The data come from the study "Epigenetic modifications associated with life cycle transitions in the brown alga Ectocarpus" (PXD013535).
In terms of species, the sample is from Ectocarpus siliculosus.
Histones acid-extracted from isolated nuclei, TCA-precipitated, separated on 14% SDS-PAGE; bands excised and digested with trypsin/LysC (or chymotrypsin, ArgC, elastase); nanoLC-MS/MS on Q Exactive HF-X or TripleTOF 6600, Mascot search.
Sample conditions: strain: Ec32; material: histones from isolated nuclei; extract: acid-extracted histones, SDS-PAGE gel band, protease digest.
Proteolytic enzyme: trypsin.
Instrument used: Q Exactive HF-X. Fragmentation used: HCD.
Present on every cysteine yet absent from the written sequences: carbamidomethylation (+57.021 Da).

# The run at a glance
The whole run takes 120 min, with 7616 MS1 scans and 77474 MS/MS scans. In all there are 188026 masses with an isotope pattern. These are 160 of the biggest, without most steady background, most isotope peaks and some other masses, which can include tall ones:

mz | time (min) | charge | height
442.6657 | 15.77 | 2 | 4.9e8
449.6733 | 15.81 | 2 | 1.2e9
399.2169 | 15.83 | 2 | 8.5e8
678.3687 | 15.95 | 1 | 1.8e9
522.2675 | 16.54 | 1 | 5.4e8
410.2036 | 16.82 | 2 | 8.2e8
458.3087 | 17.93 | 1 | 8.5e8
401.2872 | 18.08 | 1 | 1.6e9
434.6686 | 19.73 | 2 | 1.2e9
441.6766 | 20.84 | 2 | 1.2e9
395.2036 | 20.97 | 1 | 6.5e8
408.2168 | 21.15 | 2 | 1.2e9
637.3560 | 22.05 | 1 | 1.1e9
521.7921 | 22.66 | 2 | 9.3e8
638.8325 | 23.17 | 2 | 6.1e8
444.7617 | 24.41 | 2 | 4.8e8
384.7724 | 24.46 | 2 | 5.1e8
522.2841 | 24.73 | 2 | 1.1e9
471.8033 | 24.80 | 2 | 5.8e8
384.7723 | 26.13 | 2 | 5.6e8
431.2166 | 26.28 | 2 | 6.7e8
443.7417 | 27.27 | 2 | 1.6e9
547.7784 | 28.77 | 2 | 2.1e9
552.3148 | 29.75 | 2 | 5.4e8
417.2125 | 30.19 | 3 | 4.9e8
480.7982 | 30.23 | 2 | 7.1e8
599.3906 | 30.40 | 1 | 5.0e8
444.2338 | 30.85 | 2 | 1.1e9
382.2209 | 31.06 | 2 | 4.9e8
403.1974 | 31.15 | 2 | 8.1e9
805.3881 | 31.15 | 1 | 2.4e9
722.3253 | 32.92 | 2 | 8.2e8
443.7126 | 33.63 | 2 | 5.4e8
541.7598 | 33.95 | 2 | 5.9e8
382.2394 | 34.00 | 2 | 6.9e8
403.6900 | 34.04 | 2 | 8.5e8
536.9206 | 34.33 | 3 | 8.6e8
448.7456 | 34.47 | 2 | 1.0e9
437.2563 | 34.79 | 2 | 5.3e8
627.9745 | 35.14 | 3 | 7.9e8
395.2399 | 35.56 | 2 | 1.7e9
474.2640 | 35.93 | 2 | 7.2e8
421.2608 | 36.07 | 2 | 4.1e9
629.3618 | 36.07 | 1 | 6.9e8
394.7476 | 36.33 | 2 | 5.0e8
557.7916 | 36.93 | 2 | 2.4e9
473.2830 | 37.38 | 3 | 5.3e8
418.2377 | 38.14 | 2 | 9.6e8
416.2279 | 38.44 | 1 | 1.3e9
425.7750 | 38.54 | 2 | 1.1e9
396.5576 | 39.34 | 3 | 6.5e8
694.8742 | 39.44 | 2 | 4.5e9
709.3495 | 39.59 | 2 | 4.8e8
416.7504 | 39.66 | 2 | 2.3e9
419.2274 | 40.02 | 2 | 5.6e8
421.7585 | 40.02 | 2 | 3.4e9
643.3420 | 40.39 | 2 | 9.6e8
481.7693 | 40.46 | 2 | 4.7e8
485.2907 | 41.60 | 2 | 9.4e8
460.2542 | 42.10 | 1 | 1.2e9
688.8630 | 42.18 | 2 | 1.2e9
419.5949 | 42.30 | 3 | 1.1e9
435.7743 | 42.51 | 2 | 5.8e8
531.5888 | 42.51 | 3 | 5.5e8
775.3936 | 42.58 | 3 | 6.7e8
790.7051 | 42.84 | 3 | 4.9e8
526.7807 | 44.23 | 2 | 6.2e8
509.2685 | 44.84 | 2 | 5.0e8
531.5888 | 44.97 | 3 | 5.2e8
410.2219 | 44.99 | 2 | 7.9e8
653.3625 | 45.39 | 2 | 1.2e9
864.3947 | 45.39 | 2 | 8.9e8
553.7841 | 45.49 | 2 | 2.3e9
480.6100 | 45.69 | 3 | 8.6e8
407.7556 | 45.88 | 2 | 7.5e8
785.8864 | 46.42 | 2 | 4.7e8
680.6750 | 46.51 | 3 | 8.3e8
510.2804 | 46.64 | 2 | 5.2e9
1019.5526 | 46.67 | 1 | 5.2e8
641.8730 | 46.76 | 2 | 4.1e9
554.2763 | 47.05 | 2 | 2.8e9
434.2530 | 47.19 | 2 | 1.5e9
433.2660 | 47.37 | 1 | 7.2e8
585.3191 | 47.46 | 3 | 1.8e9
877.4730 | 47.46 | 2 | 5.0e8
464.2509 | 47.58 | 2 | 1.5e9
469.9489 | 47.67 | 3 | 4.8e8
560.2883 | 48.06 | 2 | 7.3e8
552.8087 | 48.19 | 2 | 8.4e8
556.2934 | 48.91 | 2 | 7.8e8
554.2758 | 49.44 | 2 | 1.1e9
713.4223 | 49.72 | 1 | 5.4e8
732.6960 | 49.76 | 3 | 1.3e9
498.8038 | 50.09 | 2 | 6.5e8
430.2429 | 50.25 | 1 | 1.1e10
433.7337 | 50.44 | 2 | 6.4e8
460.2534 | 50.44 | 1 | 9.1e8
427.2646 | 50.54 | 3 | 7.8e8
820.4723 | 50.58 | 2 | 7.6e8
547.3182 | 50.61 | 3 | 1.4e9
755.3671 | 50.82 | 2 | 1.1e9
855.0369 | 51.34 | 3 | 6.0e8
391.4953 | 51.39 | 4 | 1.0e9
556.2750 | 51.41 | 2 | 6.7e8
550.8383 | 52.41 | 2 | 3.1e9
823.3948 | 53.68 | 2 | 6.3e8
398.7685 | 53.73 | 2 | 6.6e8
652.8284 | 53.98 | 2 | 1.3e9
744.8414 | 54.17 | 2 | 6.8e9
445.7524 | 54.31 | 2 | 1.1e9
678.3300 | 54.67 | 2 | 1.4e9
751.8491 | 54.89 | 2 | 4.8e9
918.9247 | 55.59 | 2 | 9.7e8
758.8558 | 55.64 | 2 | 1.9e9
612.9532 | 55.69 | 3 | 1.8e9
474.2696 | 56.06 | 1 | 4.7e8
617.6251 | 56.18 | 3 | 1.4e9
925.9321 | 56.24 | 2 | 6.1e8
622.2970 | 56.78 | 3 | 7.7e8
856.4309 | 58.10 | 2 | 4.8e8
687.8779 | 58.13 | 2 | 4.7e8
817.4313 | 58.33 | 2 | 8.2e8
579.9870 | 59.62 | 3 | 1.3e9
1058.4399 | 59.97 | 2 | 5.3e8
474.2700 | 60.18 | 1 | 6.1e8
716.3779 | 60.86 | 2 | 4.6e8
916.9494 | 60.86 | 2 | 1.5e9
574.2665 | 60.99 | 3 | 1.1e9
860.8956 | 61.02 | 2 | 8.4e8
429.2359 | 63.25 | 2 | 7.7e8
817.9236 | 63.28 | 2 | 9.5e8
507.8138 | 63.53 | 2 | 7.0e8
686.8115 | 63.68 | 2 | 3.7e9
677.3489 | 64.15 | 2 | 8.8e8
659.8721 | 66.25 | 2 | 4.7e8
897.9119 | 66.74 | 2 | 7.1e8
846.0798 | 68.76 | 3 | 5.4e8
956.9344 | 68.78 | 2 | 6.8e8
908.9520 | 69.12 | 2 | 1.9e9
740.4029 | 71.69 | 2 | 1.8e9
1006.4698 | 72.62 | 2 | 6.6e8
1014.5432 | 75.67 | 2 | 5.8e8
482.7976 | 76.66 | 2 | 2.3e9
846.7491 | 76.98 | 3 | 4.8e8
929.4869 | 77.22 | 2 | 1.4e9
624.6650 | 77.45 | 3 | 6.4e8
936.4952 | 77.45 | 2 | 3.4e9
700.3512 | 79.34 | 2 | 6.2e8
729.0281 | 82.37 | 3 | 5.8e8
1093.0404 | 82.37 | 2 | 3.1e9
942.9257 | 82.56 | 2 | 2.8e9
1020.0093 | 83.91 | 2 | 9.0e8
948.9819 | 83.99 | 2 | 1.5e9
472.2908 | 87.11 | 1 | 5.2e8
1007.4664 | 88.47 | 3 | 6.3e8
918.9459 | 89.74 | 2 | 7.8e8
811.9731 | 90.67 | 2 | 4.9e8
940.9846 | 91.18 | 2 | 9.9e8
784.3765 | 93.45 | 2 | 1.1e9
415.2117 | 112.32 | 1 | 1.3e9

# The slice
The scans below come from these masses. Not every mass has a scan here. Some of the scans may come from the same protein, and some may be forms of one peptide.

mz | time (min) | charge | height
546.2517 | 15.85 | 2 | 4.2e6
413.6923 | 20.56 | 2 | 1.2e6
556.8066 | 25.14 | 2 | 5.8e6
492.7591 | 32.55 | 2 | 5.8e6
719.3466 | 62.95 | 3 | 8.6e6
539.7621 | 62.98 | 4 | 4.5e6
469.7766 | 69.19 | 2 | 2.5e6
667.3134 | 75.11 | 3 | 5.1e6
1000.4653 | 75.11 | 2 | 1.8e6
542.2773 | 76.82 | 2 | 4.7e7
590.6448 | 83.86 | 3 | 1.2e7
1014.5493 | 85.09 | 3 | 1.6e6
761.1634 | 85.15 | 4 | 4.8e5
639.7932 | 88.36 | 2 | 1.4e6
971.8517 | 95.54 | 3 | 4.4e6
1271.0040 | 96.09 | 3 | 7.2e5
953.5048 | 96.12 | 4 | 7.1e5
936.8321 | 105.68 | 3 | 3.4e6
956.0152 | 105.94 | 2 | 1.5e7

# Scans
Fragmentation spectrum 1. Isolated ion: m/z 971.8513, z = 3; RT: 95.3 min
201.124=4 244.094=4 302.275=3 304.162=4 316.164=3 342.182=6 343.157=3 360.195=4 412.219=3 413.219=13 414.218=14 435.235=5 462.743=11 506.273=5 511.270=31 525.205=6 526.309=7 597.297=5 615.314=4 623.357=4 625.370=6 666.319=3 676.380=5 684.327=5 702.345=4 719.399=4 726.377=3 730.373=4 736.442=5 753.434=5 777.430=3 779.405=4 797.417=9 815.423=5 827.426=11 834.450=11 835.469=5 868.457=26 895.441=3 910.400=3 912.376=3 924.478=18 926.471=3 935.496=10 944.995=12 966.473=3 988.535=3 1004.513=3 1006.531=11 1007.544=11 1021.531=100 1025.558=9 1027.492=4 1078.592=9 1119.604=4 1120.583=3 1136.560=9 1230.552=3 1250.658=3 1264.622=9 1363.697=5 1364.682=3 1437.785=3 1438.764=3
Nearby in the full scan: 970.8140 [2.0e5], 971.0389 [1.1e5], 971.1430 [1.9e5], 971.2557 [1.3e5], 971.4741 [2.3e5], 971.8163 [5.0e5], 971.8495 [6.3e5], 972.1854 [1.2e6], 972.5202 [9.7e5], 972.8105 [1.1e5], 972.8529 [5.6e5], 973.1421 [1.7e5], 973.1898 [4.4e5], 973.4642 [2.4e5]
Leading candidate: SLASAGGASLPLPPFAIVQDPPPPVTEER, 99%
From: NADH:ubiquinone oxidoreductase complex I (Esi_0013_0187, D8LEE1)
What each peak is: {"1021.531": "y9", "511.270": "y9^2", "924.478": "y8", "414.218": "y7^2", "413.219": "internal PPFA", "944.995": "y17^2", "1007.544": "b12-H2O", "827.426": "y7", "462.743": "y8^2", "1025.558": "b12", "1136.560": "y10", "797.417": "b10-H2O", "1264.622": "y11", "625.370": "internal PPFAIV", "342.182": "internal PPF", "815.423": "b10", "684.327": "b9-H2O", "1363.697": "y12", "597.297": "b8-H2O", "244.094": "internal QD", "730.373": "y6", "623.357": "internal PLPPFA", "702.345": "b9", "615.314": "b8", "201.124": "b2", "304.162": "y2", "1437.785": "b16", "1004.513": "y9-NH3", "412.219": "b5-H2O", "316.164": "internal PFA"}

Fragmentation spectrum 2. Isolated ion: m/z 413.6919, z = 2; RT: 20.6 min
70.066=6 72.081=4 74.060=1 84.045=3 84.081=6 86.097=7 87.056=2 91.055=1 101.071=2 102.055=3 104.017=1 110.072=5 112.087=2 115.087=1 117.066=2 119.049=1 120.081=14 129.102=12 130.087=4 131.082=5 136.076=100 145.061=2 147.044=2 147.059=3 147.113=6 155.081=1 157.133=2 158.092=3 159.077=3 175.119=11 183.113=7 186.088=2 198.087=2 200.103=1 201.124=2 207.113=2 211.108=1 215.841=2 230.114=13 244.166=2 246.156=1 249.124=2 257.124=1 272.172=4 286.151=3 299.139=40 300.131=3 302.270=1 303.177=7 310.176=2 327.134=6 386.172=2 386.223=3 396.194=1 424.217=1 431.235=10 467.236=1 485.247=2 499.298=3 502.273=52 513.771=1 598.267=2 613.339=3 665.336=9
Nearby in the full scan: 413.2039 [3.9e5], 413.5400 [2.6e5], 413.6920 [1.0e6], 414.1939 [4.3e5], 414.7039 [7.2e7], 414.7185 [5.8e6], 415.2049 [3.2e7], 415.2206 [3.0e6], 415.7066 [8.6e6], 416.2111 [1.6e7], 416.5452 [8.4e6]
Leading candidate: unknown

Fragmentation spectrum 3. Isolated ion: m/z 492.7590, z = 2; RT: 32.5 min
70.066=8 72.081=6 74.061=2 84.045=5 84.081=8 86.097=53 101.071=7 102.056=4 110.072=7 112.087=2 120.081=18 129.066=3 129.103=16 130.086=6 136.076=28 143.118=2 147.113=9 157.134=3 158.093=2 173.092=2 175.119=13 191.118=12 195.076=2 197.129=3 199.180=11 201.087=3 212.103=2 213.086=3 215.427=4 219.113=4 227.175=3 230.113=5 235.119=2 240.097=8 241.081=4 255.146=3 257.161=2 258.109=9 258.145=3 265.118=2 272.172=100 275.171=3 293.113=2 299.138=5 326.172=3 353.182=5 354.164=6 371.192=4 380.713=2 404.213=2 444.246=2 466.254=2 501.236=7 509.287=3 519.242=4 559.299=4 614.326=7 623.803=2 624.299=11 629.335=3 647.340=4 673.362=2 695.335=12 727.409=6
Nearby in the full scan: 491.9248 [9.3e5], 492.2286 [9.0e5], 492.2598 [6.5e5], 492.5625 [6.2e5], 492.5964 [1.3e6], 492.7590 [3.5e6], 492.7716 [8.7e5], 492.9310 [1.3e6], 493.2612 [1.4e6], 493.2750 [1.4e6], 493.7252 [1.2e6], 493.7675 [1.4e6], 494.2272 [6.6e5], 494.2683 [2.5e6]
Leading candidate: QEILNDPR, 99%
From: NADH:ubiquinone oxidoreductase complex I (Esi_0013_0187, D8LEE1)
What each peak is: {"272.172": "y2", "86.097": "immonium L/I", "175.119": "y1", "695.335": "b6-H2O", "199.180": "internal IL-CO", "258.109": "b2", "240.097": "b2-H2O", "70.066": "immonium P", "614.326": "y5", "101.071": "a1", "727.409": "y6", "354.164": "b3-NH3", "84.045": "immonium E-H2O", "230.113": "a2", "353.182": "b3-H2O", "371.192": "b3", "241.081": "b2-NH3", "102.056": "immonium E", "227.175": "internal IL", "213.086": "internal DP", "255.146": "y2-NH3", "158.093": "y1-NH3", "112.087": "immonium R-NH3"}

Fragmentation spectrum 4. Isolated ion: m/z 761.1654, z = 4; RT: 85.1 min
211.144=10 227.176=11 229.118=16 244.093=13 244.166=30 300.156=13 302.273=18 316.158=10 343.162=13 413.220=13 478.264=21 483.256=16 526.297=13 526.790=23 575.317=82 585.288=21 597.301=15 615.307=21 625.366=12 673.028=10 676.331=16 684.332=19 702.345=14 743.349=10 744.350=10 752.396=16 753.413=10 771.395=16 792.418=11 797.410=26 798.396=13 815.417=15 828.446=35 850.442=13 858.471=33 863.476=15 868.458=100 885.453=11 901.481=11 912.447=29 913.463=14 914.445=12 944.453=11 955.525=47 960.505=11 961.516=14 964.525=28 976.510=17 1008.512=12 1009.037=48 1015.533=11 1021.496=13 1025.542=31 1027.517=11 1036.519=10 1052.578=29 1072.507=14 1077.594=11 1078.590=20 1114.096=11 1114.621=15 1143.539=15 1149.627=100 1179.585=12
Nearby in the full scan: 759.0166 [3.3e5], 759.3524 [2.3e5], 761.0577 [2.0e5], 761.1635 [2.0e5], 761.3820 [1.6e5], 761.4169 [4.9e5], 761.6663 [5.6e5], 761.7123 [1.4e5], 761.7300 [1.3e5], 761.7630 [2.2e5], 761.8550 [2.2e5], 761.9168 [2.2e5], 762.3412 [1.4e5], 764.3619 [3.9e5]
Compared with scan 1, this peptide measures about 128.10 Da heavier. Recurring here: scan 1's b8, b9 and b10. Moved by the same mass, divided by the ion's charge: scan 1's y6 to 858.471 (y7 here), y7 to 955.525 (y8 here), y7^2 to 478.264 (y8^2 here), y8 to 1052.578 (y9 here), y8^2 to 526.790 (y9^2 here).
Leading candidate: SLASAGGASLPLPPFAIVQDPPPPVTEERK, 90%
From: NADH:ubiquinone oxidoreductase complex I (Esi_0013_0187, D8LEE1)
What each peak is: {"1149.627": "y10", "575.317": "y10^2", "1009.037": "y18^2", "955.525": "y8", "858.471": "y7", "244.166": "a3", "1052.578": "y9", "797.410": "b10-H2O", "526.790": "y9^2", "478.264": "y8^2", "615.307": "b8", "684.332": "b9-H2O", "815.417": "b10", "597.301": "b8-H2O", "702.345": "b9", "413.220": "internal PPFA", "244.093": "internal QD", "343.162": "internal VQD", "1114.096": "y20^2", "960.505": "y17^2", "211.144": "internal LP", "673.028": "y18^3"}

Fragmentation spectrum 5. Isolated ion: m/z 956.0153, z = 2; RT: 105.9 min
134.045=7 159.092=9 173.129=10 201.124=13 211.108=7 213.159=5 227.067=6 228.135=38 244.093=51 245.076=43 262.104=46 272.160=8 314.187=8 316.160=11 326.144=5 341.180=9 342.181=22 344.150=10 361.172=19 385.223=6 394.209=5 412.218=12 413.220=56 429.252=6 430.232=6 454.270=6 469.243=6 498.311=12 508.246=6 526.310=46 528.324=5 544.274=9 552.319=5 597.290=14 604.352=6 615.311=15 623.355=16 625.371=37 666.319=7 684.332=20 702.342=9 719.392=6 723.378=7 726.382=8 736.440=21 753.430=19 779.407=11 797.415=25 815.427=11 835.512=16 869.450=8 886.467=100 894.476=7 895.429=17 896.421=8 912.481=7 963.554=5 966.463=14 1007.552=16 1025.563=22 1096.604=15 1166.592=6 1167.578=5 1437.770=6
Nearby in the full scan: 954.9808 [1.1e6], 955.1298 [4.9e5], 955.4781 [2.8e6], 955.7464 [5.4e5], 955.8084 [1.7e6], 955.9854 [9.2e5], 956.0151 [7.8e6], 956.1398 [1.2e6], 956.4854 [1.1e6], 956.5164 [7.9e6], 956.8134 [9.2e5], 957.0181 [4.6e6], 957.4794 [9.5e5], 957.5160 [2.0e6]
Compared with scan 1, the neutral mass is about 1002.52 Da lighter. The peaks in common include that scan's b2, b8, b9, b10, b12 and b16. Moved by the same mass: that scan's y10 to 134.045 (y1 here), y11 to 262.104 (y2 here), y12 to 361.172 (y3 here).
Leading candidate: SLASAGGASLPLPPFAIVQD, 99%
From: NADH:ubiquinone oxidoreductase complex I (Esi_0013_0187, D8LEE1)
What each peak is: {"886.467": "y8", "413.220": "internal PPFA", "244.093": "y2-H2O", "262.104": "y2", "245.076": "y2-NH3", "228.135": "internal VQ", "625.371": "internal PPFAIV", "797.415": "b10-H2O", "1025.563": "b12", "342.181": "internal PPF", "684.332": "b9-H2O", "361.172": "y3", "623.355": "internal PLPPFA", "1007.552": "b12-H2O", "615.311": "b8", "1096.604": "y10", "201.124": "b2", "412.218": "b5-H2O", "815.427": "b10", "173.129": "a2", "702.342": "b9", "544.274": "b7", "341.180": "b4-H2O", "272.160": "b3", "869.450": "y8-NH3", "134.045": "y1", "894.476": "b11-H2O", "912.481": "b11", "430.232": "b5", "1437.770": "b16", "469.243": "b6-H2O", "429.252": "internal PFAI", "213.159": "internal IV", "552.319": "internal PLPPF"}

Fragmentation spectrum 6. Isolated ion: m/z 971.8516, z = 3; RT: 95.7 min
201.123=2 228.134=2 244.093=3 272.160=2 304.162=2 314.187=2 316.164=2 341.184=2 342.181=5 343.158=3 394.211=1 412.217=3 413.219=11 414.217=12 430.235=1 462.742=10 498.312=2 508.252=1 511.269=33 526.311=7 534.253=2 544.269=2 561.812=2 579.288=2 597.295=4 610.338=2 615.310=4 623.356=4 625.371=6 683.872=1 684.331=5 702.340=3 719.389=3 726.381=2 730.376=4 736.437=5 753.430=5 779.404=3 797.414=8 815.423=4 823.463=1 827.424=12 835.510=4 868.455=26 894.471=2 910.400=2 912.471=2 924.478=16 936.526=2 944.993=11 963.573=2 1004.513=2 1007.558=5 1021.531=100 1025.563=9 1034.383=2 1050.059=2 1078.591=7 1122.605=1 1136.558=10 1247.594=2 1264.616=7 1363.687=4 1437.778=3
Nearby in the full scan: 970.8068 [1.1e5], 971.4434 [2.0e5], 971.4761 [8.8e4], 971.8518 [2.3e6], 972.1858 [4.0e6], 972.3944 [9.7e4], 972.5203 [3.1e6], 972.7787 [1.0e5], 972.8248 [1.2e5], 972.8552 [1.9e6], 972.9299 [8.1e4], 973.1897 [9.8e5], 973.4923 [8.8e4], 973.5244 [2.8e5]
The same precursor as scan 1 and at about the same time. Recurring here: that scan's y8, y8^2, y9, y9^2, y10, y11, y12 and y17^2.
Leading candidate: SLASAGGASLPLPPFAIVQDPPPPVTEER, 99%
From: NADH:ubiquinone oxidoreductase complex I (Esi_0013_0187, D8LEE1)
What each peak is: {"1021.531": "y9", "511.269": "y9^2", "924.478": "y8", "414.217": "y7^2", "827.424": "y7", "413.219": "internal PPFA", "944.993": "y17^2", "462.742": "y8^2", "1136.558": "y10", "1025.563": "b12", "797.414": "b10-H2O", "1264.616": "y11", "625.371": "internal PPFAIV", "684.331": "b9-H2O", "1007.558": "b12-H2O", "342.181": "internal PPF", "615.310": "b8", "597.295": "b8-H2O", "1363.687": "y12", "730.376": "y6", "815.423": "b10", "623.356": "internal PLPPFA", "1437.778": "b16", "412.217": "b5-H2O", "343.158": "internal VQD", "244.093": "internal QD", "702.340": "b9", "201.123": "b2", "272.160": "b3", "1247.594": "y11-NH3", "316.164": "internal PFA", "304.162": "y2", "228.134": "internal VQ", "544.269": "b7", "894.471": "b11-H2O", "341.184": "b4-H2O", "1004.513": "y9-NH3", "534.253": "y4", "912.471": "b11", "1050.059": "y19^2", "1122.605": "b13", "430.235": "b5"}

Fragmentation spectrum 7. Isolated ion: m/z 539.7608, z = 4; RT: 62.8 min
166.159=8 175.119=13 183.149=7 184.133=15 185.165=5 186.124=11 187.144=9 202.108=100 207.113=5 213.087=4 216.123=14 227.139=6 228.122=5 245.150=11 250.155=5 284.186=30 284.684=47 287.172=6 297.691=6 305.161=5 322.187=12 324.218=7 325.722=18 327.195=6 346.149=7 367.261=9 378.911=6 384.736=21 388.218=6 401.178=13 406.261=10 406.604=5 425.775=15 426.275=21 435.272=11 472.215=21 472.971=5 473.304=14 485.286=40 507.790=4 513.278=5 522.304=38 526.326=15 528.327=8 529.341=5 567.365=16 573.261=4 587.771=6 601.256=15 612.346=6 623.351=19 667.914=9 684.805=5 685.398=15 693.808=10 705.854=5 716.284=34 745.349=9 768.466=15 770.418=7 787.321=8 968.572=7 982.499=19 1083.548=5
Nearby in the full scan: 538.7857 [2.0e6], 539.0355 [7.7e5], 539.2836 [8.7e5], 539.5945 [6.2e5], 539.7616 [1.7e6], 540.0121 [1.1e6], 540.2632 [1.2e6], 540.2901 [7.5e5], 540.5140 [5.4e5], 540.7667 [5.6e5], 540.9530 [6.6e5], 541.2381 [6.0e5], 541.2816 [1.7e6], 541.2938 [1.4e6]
Leading candidate: RDEAEDATGKTPDFTSLFR, 99%
From: NADH:ubiquinone oxidoreductase complex I (Esi_0013_0187, D8LEE1)
What each peak is: {"522.304": "y4", "716.284": "b6", "472.215": "b4", "982.499": "y8", "623.351": "y5", "601.256": "b5", "175.119": "y1", "401.178": "b3", "322.187": "y2", "435.272": "y3", "693.808": "b13^2", "787.321": "b7", "770.418": "y6", "388.218": "internal TGKT", "587.771": "b11^2", "287.172": "internal TGK", "1083.548": "y9", "684.805": "b13-H2O^2", "305.161": "y2-NH3", "573.261": "a5"}

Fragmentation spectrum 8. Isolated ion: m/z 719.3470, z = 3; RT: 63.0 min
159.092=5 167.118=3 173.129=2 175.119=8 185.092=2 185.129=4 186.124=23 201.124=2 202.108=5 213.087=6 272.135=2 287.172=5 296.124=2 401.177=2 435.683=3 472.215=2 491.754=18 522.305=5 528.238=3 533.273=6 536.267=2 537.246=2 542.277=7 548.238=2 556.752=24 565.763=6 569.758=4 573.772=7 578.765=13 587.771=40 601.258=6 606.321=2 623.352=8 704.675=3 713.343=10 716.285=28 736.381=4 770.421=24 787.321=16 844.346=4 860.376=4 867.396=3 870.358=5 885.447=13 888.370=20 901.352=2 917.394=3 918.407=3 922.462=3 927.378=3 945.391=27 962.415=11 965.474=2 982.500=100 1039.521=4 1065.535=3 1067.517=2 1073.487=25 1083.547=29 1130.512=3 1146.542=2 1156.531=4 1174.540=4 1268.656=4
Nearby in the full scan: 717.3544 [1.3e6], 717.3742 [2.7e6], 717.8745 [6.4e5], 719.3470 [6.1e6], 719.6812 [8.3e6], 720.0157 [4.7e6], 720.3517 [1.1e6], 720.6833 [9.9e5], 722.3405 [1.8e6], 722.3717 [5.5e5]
Same neutral mass as scan 7, at another charge and at about the same time. Shared peaks include that scan's b7, b11^2, y1, y4, y5, y6, y8 and y9.
Leading candidate: RDEAEDATGKTPDFTSLFR, 99%
From: NADH:ubiquinone oxidoreductase complex I (Esi_0013_0187, D8LEE1)
What each peak is: {"982.500": "y8", "587.771": "b11^2", "1083.547": "y9", "716.285": "b6", "945.391": "b9", "1073.487": "b10", "770.421": "y6", "186.124": "internal GK", "888.370": "b8", "491.754": "y8^2", "787.321": "b7", "578.765": "b11-H2O^2", "885.447": "y7", "713.343": "p-H2O^3", "623.352": "y5", "175.119": "y1", "542.277": "y9^2", "533.273": "y9-H2O^2", "601.258": "b5", "213.087": "internal PD", "522.305": "y4", "287.172": "internal TGK", "870.358": "b8-H2O", "1268.656": "y11", "1174.540": "b11", "860.376": "a8", "1156.531": "b11-H2O", "528.238": "b10-H2O^2", "435.683": "b8-H2O^2", "1065.535": "y9-H2O", "927.378": "b9-H2O", "917.394": "a9", "537.246": "b10^2", "965.474": "y8-NH3", "401.177": "b3", "1146.542": "a11", "272.135": "b2", "548.238": "internal PDFTS", "201.124": "internal SL", "606.321": "y10^2", "472.215": "b4", "173.129": "internal SL-CO", "185.092": "internal PD-CO"}

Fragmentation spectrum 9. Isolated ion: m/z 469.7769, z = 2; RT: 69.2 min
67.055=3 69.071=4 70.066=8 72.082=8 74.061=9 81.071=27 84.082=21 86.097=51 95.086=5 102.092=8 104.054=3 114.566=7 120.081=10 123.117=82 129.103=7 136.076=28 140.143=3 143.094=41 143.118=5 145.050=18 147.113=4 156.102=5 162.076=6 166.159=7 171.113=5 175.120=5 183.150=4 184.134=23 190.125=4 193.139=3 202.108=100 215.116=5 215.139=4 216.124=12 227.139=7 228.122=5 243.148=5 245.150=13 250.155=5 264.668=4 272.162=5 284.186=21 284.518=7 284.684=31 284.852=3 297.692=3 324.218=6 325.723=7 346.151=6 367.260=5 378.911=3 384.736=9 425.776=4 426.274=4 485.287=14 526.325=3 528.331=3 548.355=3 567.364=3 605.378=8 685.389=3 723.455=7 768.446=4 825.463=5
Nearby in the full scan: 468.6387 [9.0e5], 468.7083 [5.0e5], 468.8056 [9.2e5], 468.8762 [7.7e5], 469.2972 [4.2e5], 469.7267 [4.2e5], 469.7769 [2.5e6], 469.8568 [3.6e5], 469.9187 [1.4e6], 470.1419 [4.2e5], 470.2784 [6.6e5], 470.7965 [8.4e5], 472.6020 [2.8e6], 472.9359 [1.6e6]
Leading candidate: LGYGLFIR, 80%
From: Uncharacterized protein Escp124 (Escp124, D1J783), if the peptide is right
What each peak is: {"86.097": "immonium L/I", "136.076": "immonium Y", "120.081": "immonium F", "605.378": "y5", "143.118": "a2", "175.120": "y1", "825.463": "y7", "171.113": "b2", "768.446": "y6", "548.355": "y4"}

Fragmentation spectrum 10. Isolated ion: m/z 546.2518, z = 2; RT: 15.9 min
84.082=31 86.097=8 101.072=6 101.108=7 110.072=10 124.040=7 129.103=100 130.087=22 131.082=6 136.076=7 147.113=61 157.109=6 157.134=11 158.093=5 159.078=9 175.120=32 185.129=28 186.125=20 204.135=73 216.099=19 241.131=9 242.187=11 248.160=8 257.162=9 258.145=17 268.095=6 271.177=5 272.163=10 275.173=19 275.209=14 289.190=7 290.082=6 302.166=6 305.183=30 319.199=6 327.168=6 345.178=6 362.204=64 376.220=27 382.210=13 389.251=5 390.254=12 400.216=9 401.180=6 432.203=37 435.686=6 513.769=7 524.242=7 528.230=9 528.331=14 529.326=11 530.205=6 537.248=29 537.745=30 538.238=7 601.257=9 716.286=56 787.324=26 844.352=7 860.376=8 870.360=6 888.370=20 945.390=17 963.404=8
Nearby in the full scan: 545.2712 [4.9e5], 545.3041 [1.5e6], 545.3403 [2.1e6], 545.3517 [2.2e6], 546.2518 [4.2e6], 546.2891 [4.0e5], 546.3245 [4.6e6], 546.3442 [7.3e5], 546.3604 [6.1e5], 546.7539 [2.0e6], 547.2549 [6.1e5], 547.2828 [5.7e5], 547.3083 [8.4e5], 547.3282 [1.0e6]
Against scan 7, the neutral mass is about 1064.53 Da lighter. Shared peaks include scan 7's b3, b5, b6 and b7.
Leading candidate: RDEAEDATGK, 99%
From: NADH:ubiquinone oxidoreductase complex I (Esi_0013_0187, D8LEE1)
What each peak is: {"129.103": "y1-H2O", "204.135": "y2", "147.113": "y1", "716.286": "b6", "84.082": "immonium K-NH3", "537.745": "p-NH3^2", "305.183": "y3", "537.248": "p-H2O^2", "376.220": "y4", "787.324": "b7", "130.087": "y1-NH3", "186.125": "y2-H2O", "888.370": "b8", "945.390": "b9", "601.257": "b5", "860.376": "a8", "101.108": "immonium K", "435.686": "b8-H2O^2", "401.180": "b3", "870.360": "b8-H2O"}

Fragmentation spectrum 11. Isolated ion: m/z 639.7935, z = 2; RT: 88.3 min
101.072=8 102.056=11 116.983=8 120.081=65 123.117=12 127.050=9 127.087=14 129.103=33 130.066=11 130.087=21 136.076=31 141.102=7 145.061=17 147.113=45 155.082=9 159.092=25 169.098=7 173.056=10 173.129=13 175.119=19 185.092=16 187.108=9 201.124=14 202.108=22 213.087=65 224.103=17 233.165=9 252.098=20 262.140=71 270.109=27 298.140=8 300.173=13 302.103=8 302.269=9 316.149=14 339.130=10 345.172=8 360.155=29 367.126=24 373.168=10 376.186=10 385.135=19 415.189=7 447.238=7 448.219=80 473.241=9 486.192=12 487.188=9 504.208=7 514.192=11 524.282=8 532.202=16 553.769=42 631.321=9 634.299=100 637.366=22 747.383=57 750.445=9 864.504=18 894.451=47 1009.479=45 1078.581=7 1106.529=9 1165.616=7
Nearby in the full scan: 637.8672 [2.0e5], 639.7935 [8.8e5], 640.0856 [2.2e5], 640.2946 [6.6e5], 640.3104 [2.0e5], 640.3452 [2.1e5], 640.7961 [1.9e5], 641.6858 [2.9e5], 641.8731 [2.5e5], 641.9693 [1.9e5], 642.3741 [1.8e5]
Leading candidate: DGPDFIWWDK, 99%
From: Uncharacterized protein Escp124 (Escp124, D1J783)
What each peak is: {"634.299": "y4", "448.219": "y3", "262.140": "y2", "213.087": "internal PD", "120.081": "immonium F", "747.383": "y5", "894.451": "y6", "1009.479": "y7", "147.113": "y1", "553.769": "y8^2", "129.103": "y1-H2O", "360.155": "internal PDF", "270.109": "b3", "159.092": "immonium W", "367.126": "b4-H2O", "130.087": "y1-NH3", "252.098": "b3-H2O", "385.135": "b4", "145.061": "a2", "532.202": "b5", "185.092": "internal PD-CO", "127.087": "internal GP-CO", "300.173": "internal IW", "514.192": "b5-H2O", "173.056": "b2", "373.168": "internal WW", "376.186": "internal DFI", "155.082": "internal GP", "1106.529": "y8", "473.241": "internal PDFI", "345.172": "internal WW-CO", "447.238": "internal FIW", "504.208": "a5"}

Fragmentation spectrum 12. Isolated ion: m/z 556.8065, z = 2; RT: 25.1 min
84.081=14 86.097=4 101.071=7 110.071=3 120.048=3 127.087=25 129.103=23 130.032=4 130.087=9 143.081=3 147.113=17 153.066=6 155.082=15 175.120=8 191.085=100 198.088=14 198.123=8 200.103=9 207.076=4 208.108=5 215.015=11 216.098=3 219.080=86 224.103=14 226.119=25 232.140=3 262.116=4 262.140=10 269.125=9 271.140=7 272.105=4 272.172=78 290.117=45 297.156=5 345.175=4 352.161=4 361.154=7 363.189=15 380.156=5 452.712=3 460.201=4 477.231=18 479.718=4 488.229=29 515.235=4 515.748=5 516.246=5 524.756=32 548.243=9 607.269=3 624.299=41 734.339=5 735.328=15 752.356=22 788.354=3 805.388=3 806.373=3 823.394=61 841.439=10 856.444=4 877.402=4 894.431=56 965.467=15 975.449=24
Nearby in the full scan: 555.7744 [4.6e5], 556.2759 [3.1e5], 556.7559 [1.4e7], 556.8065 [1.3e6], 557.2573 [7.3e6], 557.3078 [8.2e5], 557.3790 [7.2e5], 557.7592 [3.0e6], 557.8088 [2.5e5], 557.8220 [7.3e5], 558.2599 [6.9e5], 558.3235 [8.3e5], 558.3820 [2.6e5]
Leading candidate: KQEILNDPR, 90%
From: NADH:ubiquinone oxidoreductase complex I (Esi_0013_0187, D8LEE1)
What each peak is: {"272.172": "y2", "84.081": "immonium K-NH3", "841.439": "b7", "175.120": "y1", "101.071": "immonium Q", "856.444": "y7", "86.097": "immonium L/I"}
Likely co-fragmented peptide: M[Oxidation]AAAQFNTDK, 2+, precursor 556.76. Ions: y1 147.113, b2 219.080, y2 262.140, b3 290.117, b4 361.154, y3 363.189, y4 477.231, y5 624.299, y6 752.356, y7 823.394, y8 894.431, y9 965.467

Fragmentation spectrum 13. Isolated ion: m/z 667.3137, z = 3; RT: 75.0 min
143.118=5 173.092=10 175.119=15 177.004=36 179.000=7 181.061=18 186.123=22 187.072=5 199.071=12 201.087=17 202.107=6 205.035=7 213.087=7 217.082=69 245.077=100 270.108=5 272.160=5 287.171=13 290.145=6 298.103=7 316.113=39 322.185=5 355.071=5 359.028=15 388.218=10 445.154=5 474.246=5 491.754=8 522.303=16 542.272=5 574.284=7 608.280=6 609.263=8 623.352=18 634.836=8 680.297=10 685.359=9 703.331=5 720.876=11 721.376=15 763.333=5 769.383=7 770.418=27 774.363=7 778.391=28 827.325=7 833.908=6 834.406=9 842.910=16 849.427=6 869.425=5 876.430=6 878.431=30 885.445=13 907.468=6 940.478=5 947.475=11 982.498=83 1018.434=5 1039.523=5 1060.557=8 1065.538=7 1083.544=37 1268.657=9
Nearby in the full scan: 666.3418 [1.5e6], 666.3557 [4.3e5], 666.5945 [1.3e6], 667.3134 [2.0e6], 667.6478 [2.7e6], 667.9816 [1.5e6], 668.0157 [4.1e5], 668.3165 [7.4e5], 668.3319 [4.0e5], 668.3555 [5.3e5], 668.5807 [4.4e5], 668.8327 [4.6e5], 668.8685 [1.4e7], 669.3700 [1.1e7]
Relative to scan 7, this peptide measures about 156.09 Da lighter. Recurring here: scan 7's y1, y2, y4, y5, y6, y8 and y9. Shifted by that mass: scan 7's b3 to 245.077 (b2 here), b4 to 316.113 (b3 here), b5 to 445.154 (b4 here).
Leading candidate: DEAEDATGKTPDFTSLFR, 99%
From: NADH:ubiquinone oxidoreductase complex I (Esi_0013_0187, D8LEE1)
What each peak is: {"245.077": "b2", "982.498": "y8", "217.082": "a2", "316.113": "b3", "1083.544": "y9", "878.431": "y16^2", "778.391": "y14^2", "770.418": "y6", "186.123": "internal GK", "623.352": "y5", "201.087": "internal EA", "842.910": "y15^2", "522.303": "y4", "721.376": "y13^2+i", "175.119": "y1", "885.445": "y7", "287.171": "internal TGK", "720.876": "y13^2", "388.218": "internal TGKT", "173.092": "internal AT", "685.359": "y12^2", "1268.657": "y11", "834.406": "y15-NH3^2", "491.754": "y8^2", "634.836": "y11^2", "298.103": "b3-H2O", "213.087": "internal PD", "769.383": "y14-H2O^2", "1065.538": "y9-H2O", "833.908": "y15-H2O^2", "869.425": "y16-H2O^2", "187.072": "internal DA", "322.185": "y2", "445.154": "b4", "1018.434": "b10", "542.272": "y9^2"}
Likely co-fragmented peptide: TMSRPFGVALLM[Oxidation]AGFDDR, 3+, precursor 667.33. Ions: y2 290.145, y5 609.263, y6 680.297, b9 947.475, b10 1060.557

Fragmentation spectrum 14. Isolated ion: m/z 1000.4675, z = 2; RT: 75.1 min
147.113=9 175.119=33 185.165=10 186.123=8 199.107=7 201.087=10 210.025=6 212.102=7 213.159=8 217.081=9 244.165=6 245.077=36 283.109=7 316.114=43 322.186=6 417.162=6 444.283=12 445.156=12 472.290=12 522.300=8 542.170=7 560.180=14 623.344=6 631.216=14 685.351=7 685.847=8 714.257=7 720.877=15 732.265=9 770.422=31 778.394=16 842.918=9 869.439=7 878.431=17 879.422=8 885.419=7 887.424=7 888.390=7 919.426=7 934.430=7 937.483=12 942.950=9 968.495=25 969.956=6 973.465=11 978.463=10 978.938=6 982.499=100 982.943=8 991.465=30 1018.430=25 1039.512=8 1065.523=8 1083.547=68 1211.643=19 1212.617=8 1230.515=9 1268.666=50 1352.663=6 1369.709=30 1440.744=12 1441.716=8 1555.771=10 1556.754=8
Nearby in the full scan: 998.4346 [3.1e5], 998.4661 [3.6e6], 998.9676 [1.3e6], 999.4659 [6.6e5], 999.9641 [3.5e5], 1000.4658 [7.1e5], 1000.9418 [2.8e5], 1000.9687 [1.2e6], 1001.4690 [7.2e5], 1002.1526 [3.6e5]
The same neutral mass as scan 13, in a different charge state and at about the same time. Shared peaks include scan 13's y8, y9, y11, y12^2, y13^2, y14^2, y15^2 and y16^2.
Leading candidate: DEAEDATGKTPDFTSLFR, 99%
From: NADH:ubiquinone oxidoreductase complex I (Esi_0013_0187, D8LEE1)
What each peak is: {"982.499": "y8", "1083.547": "y9", "1268.666": "y11", "316.114": "b3", "245.077": "b2", "175.119": "y1", "770.422": "y6", "1369.709": "y12", "991.465": "p-H2O^2", "1018.430": "b10", "1211.643": "y10", "878.431": "y16^2", "778.394": "y14^2", "720.877": "y13^2", "560.180": "b5", "631.216": "b6", "445.156": "b4", "1440.744": "y13", "201.087": "internal EA", "1555.771": "y14", "217.081": "a2", "1230.515": "b12", "732.265": "b7", "942.950": "y17^2", "842.918": "y15^2", "1065.523": "y9-H2O", "685.847": "y12^2+i", "186.123": "internal GK", "522.300": "y4", "542.170": "b5-H2O", "934.430": "y17-NH3^2", "714.257": "b7-H2O", "685.351": "y12^2", "199.107": "internal TP", "322.186": "y2", "623.344": "y5", "417.162": "a4"}

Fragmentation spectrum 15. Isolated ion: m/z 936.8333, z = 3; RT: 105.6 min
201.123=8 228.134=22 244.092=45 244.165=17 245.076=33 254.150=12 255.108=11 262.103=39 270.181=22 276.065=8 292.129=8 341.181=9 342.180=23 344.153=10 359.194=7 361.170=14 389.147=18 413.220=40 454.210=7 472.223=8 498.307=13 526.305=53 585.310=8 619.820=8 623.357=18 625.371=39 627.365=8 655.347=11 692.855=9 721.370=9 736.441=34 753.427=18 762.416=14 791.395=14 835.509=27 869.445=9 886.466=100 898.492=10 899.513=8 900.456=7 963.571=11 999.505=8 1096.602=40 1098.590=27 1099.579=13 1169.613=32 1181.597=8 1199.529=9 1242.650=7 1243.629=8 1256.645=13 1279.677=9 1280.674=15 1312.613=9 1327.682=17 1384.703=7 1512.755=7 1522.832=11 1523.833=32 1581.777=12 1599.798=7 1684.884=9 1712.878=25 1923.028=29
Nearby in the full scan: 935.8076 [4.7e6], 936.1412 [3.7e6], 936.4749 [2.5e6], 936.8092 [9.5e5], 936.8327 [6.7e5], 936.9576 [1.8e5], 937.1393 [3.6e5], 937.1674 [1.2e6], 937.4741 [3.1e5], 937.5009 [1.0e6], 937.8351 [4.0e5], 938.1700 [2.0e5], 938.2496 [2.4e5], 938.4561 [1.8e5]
Relative to scan 5, this peptide measures about 897.46 Da heavier. Shared peaks include scan 5's y2, y3, y8 and y10. Shifted by that mass: scan 5's b3 to 1169.613 (b11 here), b5 to 1327.682 (b13 here), b8 to 1512.755 (b16 here), b9 to 1599.798 (b17 here), b10 to 1712.878 (b18 here).
Leading candidate: GLVLDEDRSLASAGGASLPLPPFAIVQD, 90%
From: NADH:ubiquinone oxidoreductase complex I (Esi_0013_0187, D8LEE1)
What each peak is: {"886.466": "y8", "526.305": "internal PPFAI", "244.092": "y2-H2O", "1096.602": "y10", "413.220": "internal PPFA", "625.371": "internal PPFAIV", "262.103": "y2", "245.076": "y2-NH3", "1169.613": "b11", "1923.028": "b20", "1712.878": "b18", "342.180": "internal PPF", "270.181": "b3", "228.134": "internal VQ", "623.357": "internal PLPPFA", "1327.682": "b13", "791.395": "b17-H2O^2", "361.170": "y3", "1256.645": "b12", "1581.777": "b17-H2O", "721.370": "b15^2", "869.445": "y8-NH3", "692.855": "b14^2", "1684.884": "a18", "585.310": "b11^2", "201.123": "internal SL", "619.820": "b12-H2O^2", "1599.798": "b17", "1384.703": "b14", "359.194": "internal SLAS", "1512.755": "b16"}

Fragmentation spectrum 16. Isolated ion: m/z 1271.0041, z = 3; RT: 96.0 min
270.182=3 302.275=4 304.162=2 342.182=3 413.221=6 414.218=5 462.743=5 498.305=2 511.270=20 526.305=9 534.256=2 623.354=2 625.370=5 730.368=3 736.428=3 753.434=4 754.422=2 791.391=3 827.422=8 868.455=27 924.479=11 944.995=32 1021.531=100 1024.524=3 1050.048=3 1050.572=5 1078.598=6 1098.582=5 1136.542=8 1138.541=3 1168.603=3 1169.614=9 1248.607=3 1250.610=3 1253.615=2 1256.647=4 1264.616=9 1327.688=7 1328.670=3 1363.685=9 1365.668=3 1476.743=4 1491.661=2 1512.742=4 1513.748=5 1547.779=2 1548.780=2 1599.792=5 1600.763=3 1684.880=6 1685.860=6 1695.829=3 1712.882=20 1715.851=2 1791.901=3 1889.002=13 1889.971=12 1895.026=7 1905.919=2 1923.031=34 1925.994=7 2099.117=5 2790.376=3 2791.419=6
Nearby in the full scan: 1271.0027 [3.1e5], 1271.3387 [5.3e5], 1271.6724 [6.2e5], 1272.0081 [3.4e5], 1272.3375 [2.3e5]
Relative to scan 6, the neutral mass is about 897.46 Da heavier. The peaks in common include scan 6's y8^2, y9, y9^2, y10, y11, y12, y17^2 and y19^2. Moved by the same mass: that scan's b2 to 1098.582 (b10 here), b3 to 1169.614 (b11 here), b5 to 1327.688 (b13 here), b8 to 1512.742 (b16 here), b9 to 1599.792 (b17 here).
Leading candidate: GLVLDEDRSLASAGGASLPLPPFAIVQDPPPPVTEER, 99%
From: NADH:ubiquinone oxidoreductase complex I (Esi_0013_0187, D8LEE1)
What each peak is: {"1021.531": "y9", "1923.031": "b20", "944.995": "y17^2", "1712.882": "b18", "511.270": "y9^2", "1889.002": "y17", "924.479": "y8", "1363.685": "y12", "1264.616": "y11", "526.305": "internal PPFAI", "1169.614": "b11", "827.422": "y7", "1136.542": "y10", "1327.688": "b13", "1895.026": "a20", "1684.880": "a18", "413.221": "internal PPFA", "462.743": "y8^2", "625.370": "internal PPFAIV", "2099.117": "y19", "414.218": "y7^2", "1599.792": "b17", "1098.582": "b10", "1513.748": "b16+i", "1256.647": "b12", "1476.743": "y13", "1512.742": "b16", "1050.048": "y19^2", "730.368": "y6", "1791.901": "y16", "342.182": "internal PPF", "270.182": "b3", "1695.829": "b18-NH3", "791.391": "b17-H2O^2", "1548.780": "y14+i", "304.162": "y2", "623.354": "internal PLPPFA", "1547.779": "y14", "534.256": "y4"}

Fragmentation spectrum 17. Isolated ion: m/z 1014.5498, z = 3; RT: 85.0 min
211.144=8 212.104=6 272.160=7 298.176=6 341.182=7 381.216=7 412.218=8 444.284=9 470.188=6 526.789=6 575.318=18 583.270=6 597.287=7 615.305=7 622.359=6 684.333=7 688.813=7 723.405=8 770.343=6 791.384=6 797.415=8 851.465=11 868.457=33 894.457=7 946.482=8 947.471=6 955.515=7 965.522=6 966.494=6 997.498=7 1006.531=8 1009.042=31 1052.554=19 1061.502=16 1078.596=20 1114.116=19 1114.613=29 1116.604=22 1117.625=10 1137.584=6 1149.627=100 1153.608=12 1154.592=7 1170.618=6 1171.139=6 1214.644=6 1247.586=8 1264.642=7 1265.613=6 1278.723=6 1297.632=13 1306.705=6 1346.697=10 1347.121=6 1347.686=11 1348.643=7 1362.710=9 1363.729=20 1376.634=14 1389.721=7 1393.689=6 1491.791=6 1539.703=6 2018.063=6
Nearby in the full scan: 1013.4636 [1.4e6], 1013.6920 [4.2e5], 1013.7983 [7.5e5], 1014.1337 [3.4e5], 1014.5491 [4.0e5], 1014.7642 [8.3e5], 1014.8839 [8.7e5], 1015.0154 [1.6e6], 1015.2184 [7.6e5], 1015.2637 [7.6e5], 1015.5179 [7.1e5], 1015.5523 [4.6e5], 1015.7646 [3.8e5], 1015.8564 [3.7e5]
Same neutral mass as scan 4, in a different charge state and at about the same time. Recurring here: that scan's b8, y8, y9, y9^2, y10, y10^2, y18^2 and y20^2.
Leading candidate: SLASAGGASLPLPPFAIVQDPPPPVTEERK, 90%
From: NADH:ubiquinone oxidoreductase complex I (Esi_0013_0187, D8LEE1)
What each peak is: {"1149.627": "y10", "1009.042": "y18^2", "1114.613": "y20^2+i", "1052.554": "y9", "1114.116": "y20^2", "575.318": "y10^2", "797.415": "b10-H2O", "412.218": "b5-H2O", "272.160": "b3", "684.333": "b9-H2O", "955.515": "y8", "381.216": "y6^2", "1264.642": "y11", "615.305": "b8", "894.457": "b11-H2O", "341.182": "b4-H2O", "1491.791": "y13", "1306.705": "y25^2", "526.789": "y9^2", "298.176": "internal SLP"}

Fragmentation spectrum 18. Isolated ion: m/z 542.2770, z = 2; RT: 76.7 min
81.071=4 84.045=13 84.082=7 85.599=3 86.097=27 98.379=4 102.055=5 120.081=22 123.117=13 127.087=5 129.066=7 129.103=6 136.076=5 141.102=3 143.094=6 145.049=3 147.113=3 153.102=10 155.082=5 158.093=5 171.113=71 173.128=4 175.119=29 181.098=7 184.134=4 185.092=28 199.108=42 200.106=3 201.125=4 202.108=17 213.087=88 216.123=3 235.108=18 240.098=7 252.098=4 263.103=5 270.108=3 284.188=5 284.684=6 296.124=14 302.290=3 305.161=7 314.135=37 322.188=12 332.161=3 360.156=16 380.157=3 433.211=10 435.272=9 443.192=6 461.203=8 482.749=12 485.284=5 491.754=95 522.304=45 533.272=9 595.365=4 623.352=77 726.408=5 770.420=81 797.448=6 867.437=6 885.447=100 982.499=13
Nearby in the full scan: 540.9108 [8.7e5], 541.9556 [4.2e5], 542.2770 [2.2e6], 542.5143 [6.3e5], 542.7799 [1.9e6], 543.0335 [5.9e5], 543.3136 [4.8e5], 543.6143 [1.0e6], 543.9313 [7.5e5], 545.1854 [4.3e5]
Against scan 13, the neutral mass is about 916.38 Da lighter. Shared peaks include scan 13's y1, y2, y4, y5, y6, y7, y8 and y8^2.
Leading candidate: TPDFTSLFR, 99%
From: NADH:ubiquinone oxidoreductase complex I (Esi_0013_0187, D8LEE1)
What each peak is: {"885.447": "y7", "491.754": "y8^2", "213.087": "internal PD", "770.420": "y6", "623.352": "y5", "171.113": "a2", "522.304": "y4", "199.108": "b2", "314.135": "b3", "175.119": "y1", "185.092": "internal PD-CO", "86.097": "immonium L/I", "120.081": "immonium F", "235.108": "internal DF-CO", "360.156": "internal PDF", "296.124": "b3-H2O", "982.499": "y8", "482.749": "y8-H2O^2", "322.188": "y2", "433.211": "a4", "533.272": "p-H2O^2", "435.272": "y3", "461.203": "b4", "305.161": "y2-NH3", "181.098": "b2-H2O", "443.192": "b4-H2O", "867.437": "y7-H2O", "263.103": "internal DF", "158.093": "y1-NH3", "173.128": "internal SL-CO", "201.125": "internal SL"}

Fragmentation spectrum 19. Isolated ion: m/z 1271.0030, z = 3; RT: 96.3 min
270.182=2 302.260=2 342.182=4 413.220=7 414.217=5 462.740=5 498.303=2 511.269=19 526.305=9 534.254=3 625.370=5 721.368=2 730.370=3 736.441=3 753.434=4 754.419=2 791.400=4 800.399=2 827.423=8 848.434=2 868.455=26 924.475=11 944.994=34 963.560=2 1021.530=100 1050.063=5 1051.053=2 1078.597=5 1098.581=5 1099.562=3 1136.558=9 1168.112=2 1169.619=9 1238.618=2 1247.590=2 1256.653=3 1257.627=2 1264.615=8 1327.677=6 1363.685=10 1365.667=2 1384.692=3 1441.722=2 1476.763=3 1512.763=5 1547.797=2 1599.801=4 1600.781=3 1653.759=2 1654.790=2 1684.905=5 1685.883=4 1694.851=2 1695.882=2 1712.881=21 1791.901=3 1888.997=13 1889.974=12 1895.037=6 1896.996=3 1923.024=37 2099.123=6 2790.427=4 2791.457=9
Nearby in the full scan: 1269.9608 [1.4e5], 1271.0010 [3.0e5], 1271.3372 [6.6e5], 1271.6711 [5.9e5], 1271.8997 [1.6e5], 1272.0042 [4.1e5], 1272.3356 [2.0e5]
The same precursor as scan 16 and at about the same time. Shared peaks include that scan's y12, y13, y14, y16, y17, y17^2, y19 and y19^2.
Leading candidate: GLVLDEDRSLASAGGASLPLPPFAIVQDPPPPVTEER, 99%
From: NADH:ubiquinone oxidoreductase complex I (Esi_0013_0187, D8LEE1)
What each peak is: {"1021.530": "y9", "1923.024": "b20", "944.994": "y17^2", "1712.881": "b18", "511.269": "y9^2", "1888.997": "y17", "924.475": "y8", "1363.685": "y12", "1136.558": "y10", "526.305": "internal PPFAI", "1169.619": "b11", "827.423": "y7", "1264.615": "y11", "413.220": "internal PPFA", "2099.123": "y19", "1327.677": "b13", "414.217": "y7^2", "1512.763": "b16", "625.370": "internal PPFAIV", "1050.063": "y19^2", "462.740": "y8^2", "1098.581": "b10", "2790.427": "b28", "1599.801": "b17", "791.400": "b17-H2O^2", "342.182": "internal PPF", "1256.653": "b12", "1476.763": "y13", "730.370": "y6", "1791.901": "y16", "534.254": "y4", "1384.692": "b14", "1441.722": "b15", "1547.797": "y14", "1695.882": "b18-NH3", "1238.618": "b12-H2O", "800.399": "b17^2", "270.182": "b3", "1694.851": "y15", "1168.112": "b24^2", "1247.590": "y11-NH3", "848.434": "b18-NH3^2", "721.368": "b15^2"}

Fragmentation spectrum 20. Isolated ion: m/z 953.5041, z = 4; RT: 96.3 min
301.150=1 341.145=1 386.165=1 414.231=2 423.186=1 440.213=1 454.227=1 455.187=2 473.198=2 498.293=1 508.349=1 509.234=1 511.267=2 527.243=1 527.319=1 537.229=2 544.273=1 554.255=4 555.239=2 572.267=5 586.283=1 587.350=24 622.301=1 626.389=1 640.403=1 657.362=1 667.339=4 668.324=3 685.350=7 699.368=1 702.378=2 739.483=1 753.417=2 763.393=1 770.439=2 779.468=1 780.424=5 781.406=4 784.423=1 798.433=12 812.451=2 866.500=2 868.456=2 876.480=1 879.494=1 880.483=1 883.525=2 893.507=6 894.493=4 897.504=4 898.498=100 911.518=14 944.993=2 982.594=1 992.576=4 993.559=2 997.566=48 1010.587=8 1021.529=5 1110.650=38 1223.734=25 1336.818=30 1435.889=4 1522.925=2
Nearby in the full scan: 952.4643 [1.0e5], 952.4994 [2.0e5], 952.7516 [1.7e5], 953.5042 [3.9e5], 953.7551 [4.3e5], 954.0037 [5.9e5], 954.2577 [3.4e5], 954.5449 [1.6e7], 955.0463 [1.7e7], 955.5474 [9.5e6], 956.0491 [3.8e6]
Same neutral mass as scan 19, at another charge and at about the same time. The peaks in common include that scan's y9, y9^2 and y17^2.
Leading candidate: GLVLDEDRSLASAGGASLPLPPFAIVQDPPPPVTEER, 60%
From: NADH:ubiquinone oxidoreductase complex I (Esi_0013_0187, D8LEE1), if the peptide is right
What each peak is: {"1021.529": "y9", "944.993": "y17^2", "511.267": "y9^2", "454.227": "y8-NH3^2", "498.293": "b5"}

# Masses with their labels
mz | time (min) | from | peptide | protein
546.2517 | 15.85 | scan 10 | RDEAEDATGK | NADH:ubiquinone oxidoreductase complex I (D8LEE1)
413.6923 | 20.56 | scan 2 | unknown | -
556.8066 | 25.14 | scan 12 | KQEILNDPR | NADH:ubiquinone oxidoreductase complex I (D8LEE1)
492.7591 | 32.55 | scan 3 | QEILNDPR | NADH:ubiquinone oxidoreductase complex I (D8LEE1)
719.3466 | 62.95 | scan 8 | RDEAEDATGKTPDFTSLFR | NADH:ubiquinone oxidoreductase complex I (D8LEE1)
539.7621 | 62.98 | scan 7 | RDEAEDATGKTPDFTSLFR | NADH:ubiquinone oxidoreductase complex I (D8LEE1)
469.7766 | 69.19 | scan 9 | LGYGLFIR (uncertain) | Escp124, if the peptide is right
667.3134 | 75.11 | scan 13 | DEAEDATGKTPDFTSLFR | NADH:ubiquinone oxidoreductase complex I (D8LEE1)
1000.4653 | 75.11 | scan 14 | DEAEDATGKTPDFTSLFR | NADH:ubiquinone oxidoreductase complex I (D8LEE1)
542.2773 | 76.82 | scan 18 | TPDFTSLFR | NADH:ubiquinone oxidoreductase complex I (D8LEE1)
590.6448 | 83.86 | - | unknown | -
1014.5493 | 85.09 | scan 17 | SLASAGGASLPLPPFAIVQDPPPPVTEERK | NADH:ubiquinone oxidoreductase complex I (D8LEE1)
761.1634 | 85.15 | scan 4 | SLASAGGASLPLPPFAIVQDPPPPVTEERK | NADH:ubiquinone oxidoreductase complex I (D8LEE1)
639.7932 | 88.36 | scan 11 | DGPDFIWWDK | Escp124
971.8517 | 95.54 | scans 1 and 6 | SLASAGGASLPLPPFAIVQDPPPPVTEER | NADH:ubiquinone oxidoreductase complex I (D8LEE1)
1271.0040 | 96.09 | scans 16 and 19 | GLVLDEDRSLASAGGASLPLPPFAIVQDPPPPVTEER | NADH:ubiquinone oxidoreductase complex I (D8LEE1)
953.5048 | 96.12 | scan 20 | GLVLDEDRSLASAGGASLPLPPFAIVQDPPPPVTEER (uncertain) | NADH:ubiquinone oxidoreductase complex I (D8LEE1), if the peptide is right
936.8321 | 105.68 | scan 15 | GLVLDEDRSLASAGGASLPLPPFAIVQD | NADH:ubiquinone oxidoreductase complex I (D8LEE1)
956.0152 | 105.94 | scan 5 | SLASAGGASLPLPPFAIVQD | NADH:ubiquinone oxidoreductase complex I (D8LEE1)

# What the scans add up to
- Scans 1, 3, 4, 5, 6, 7, 8, 10, 12, 13, 14, 15, 16, 17, 18 and 19: 11 peptides of NADH:ubiquinone oxidoreductase complex I (Esi_0013_0187, D8LEE1). These scans cover residues 527-591 of its 603 residues. Scan 20 may belong here too.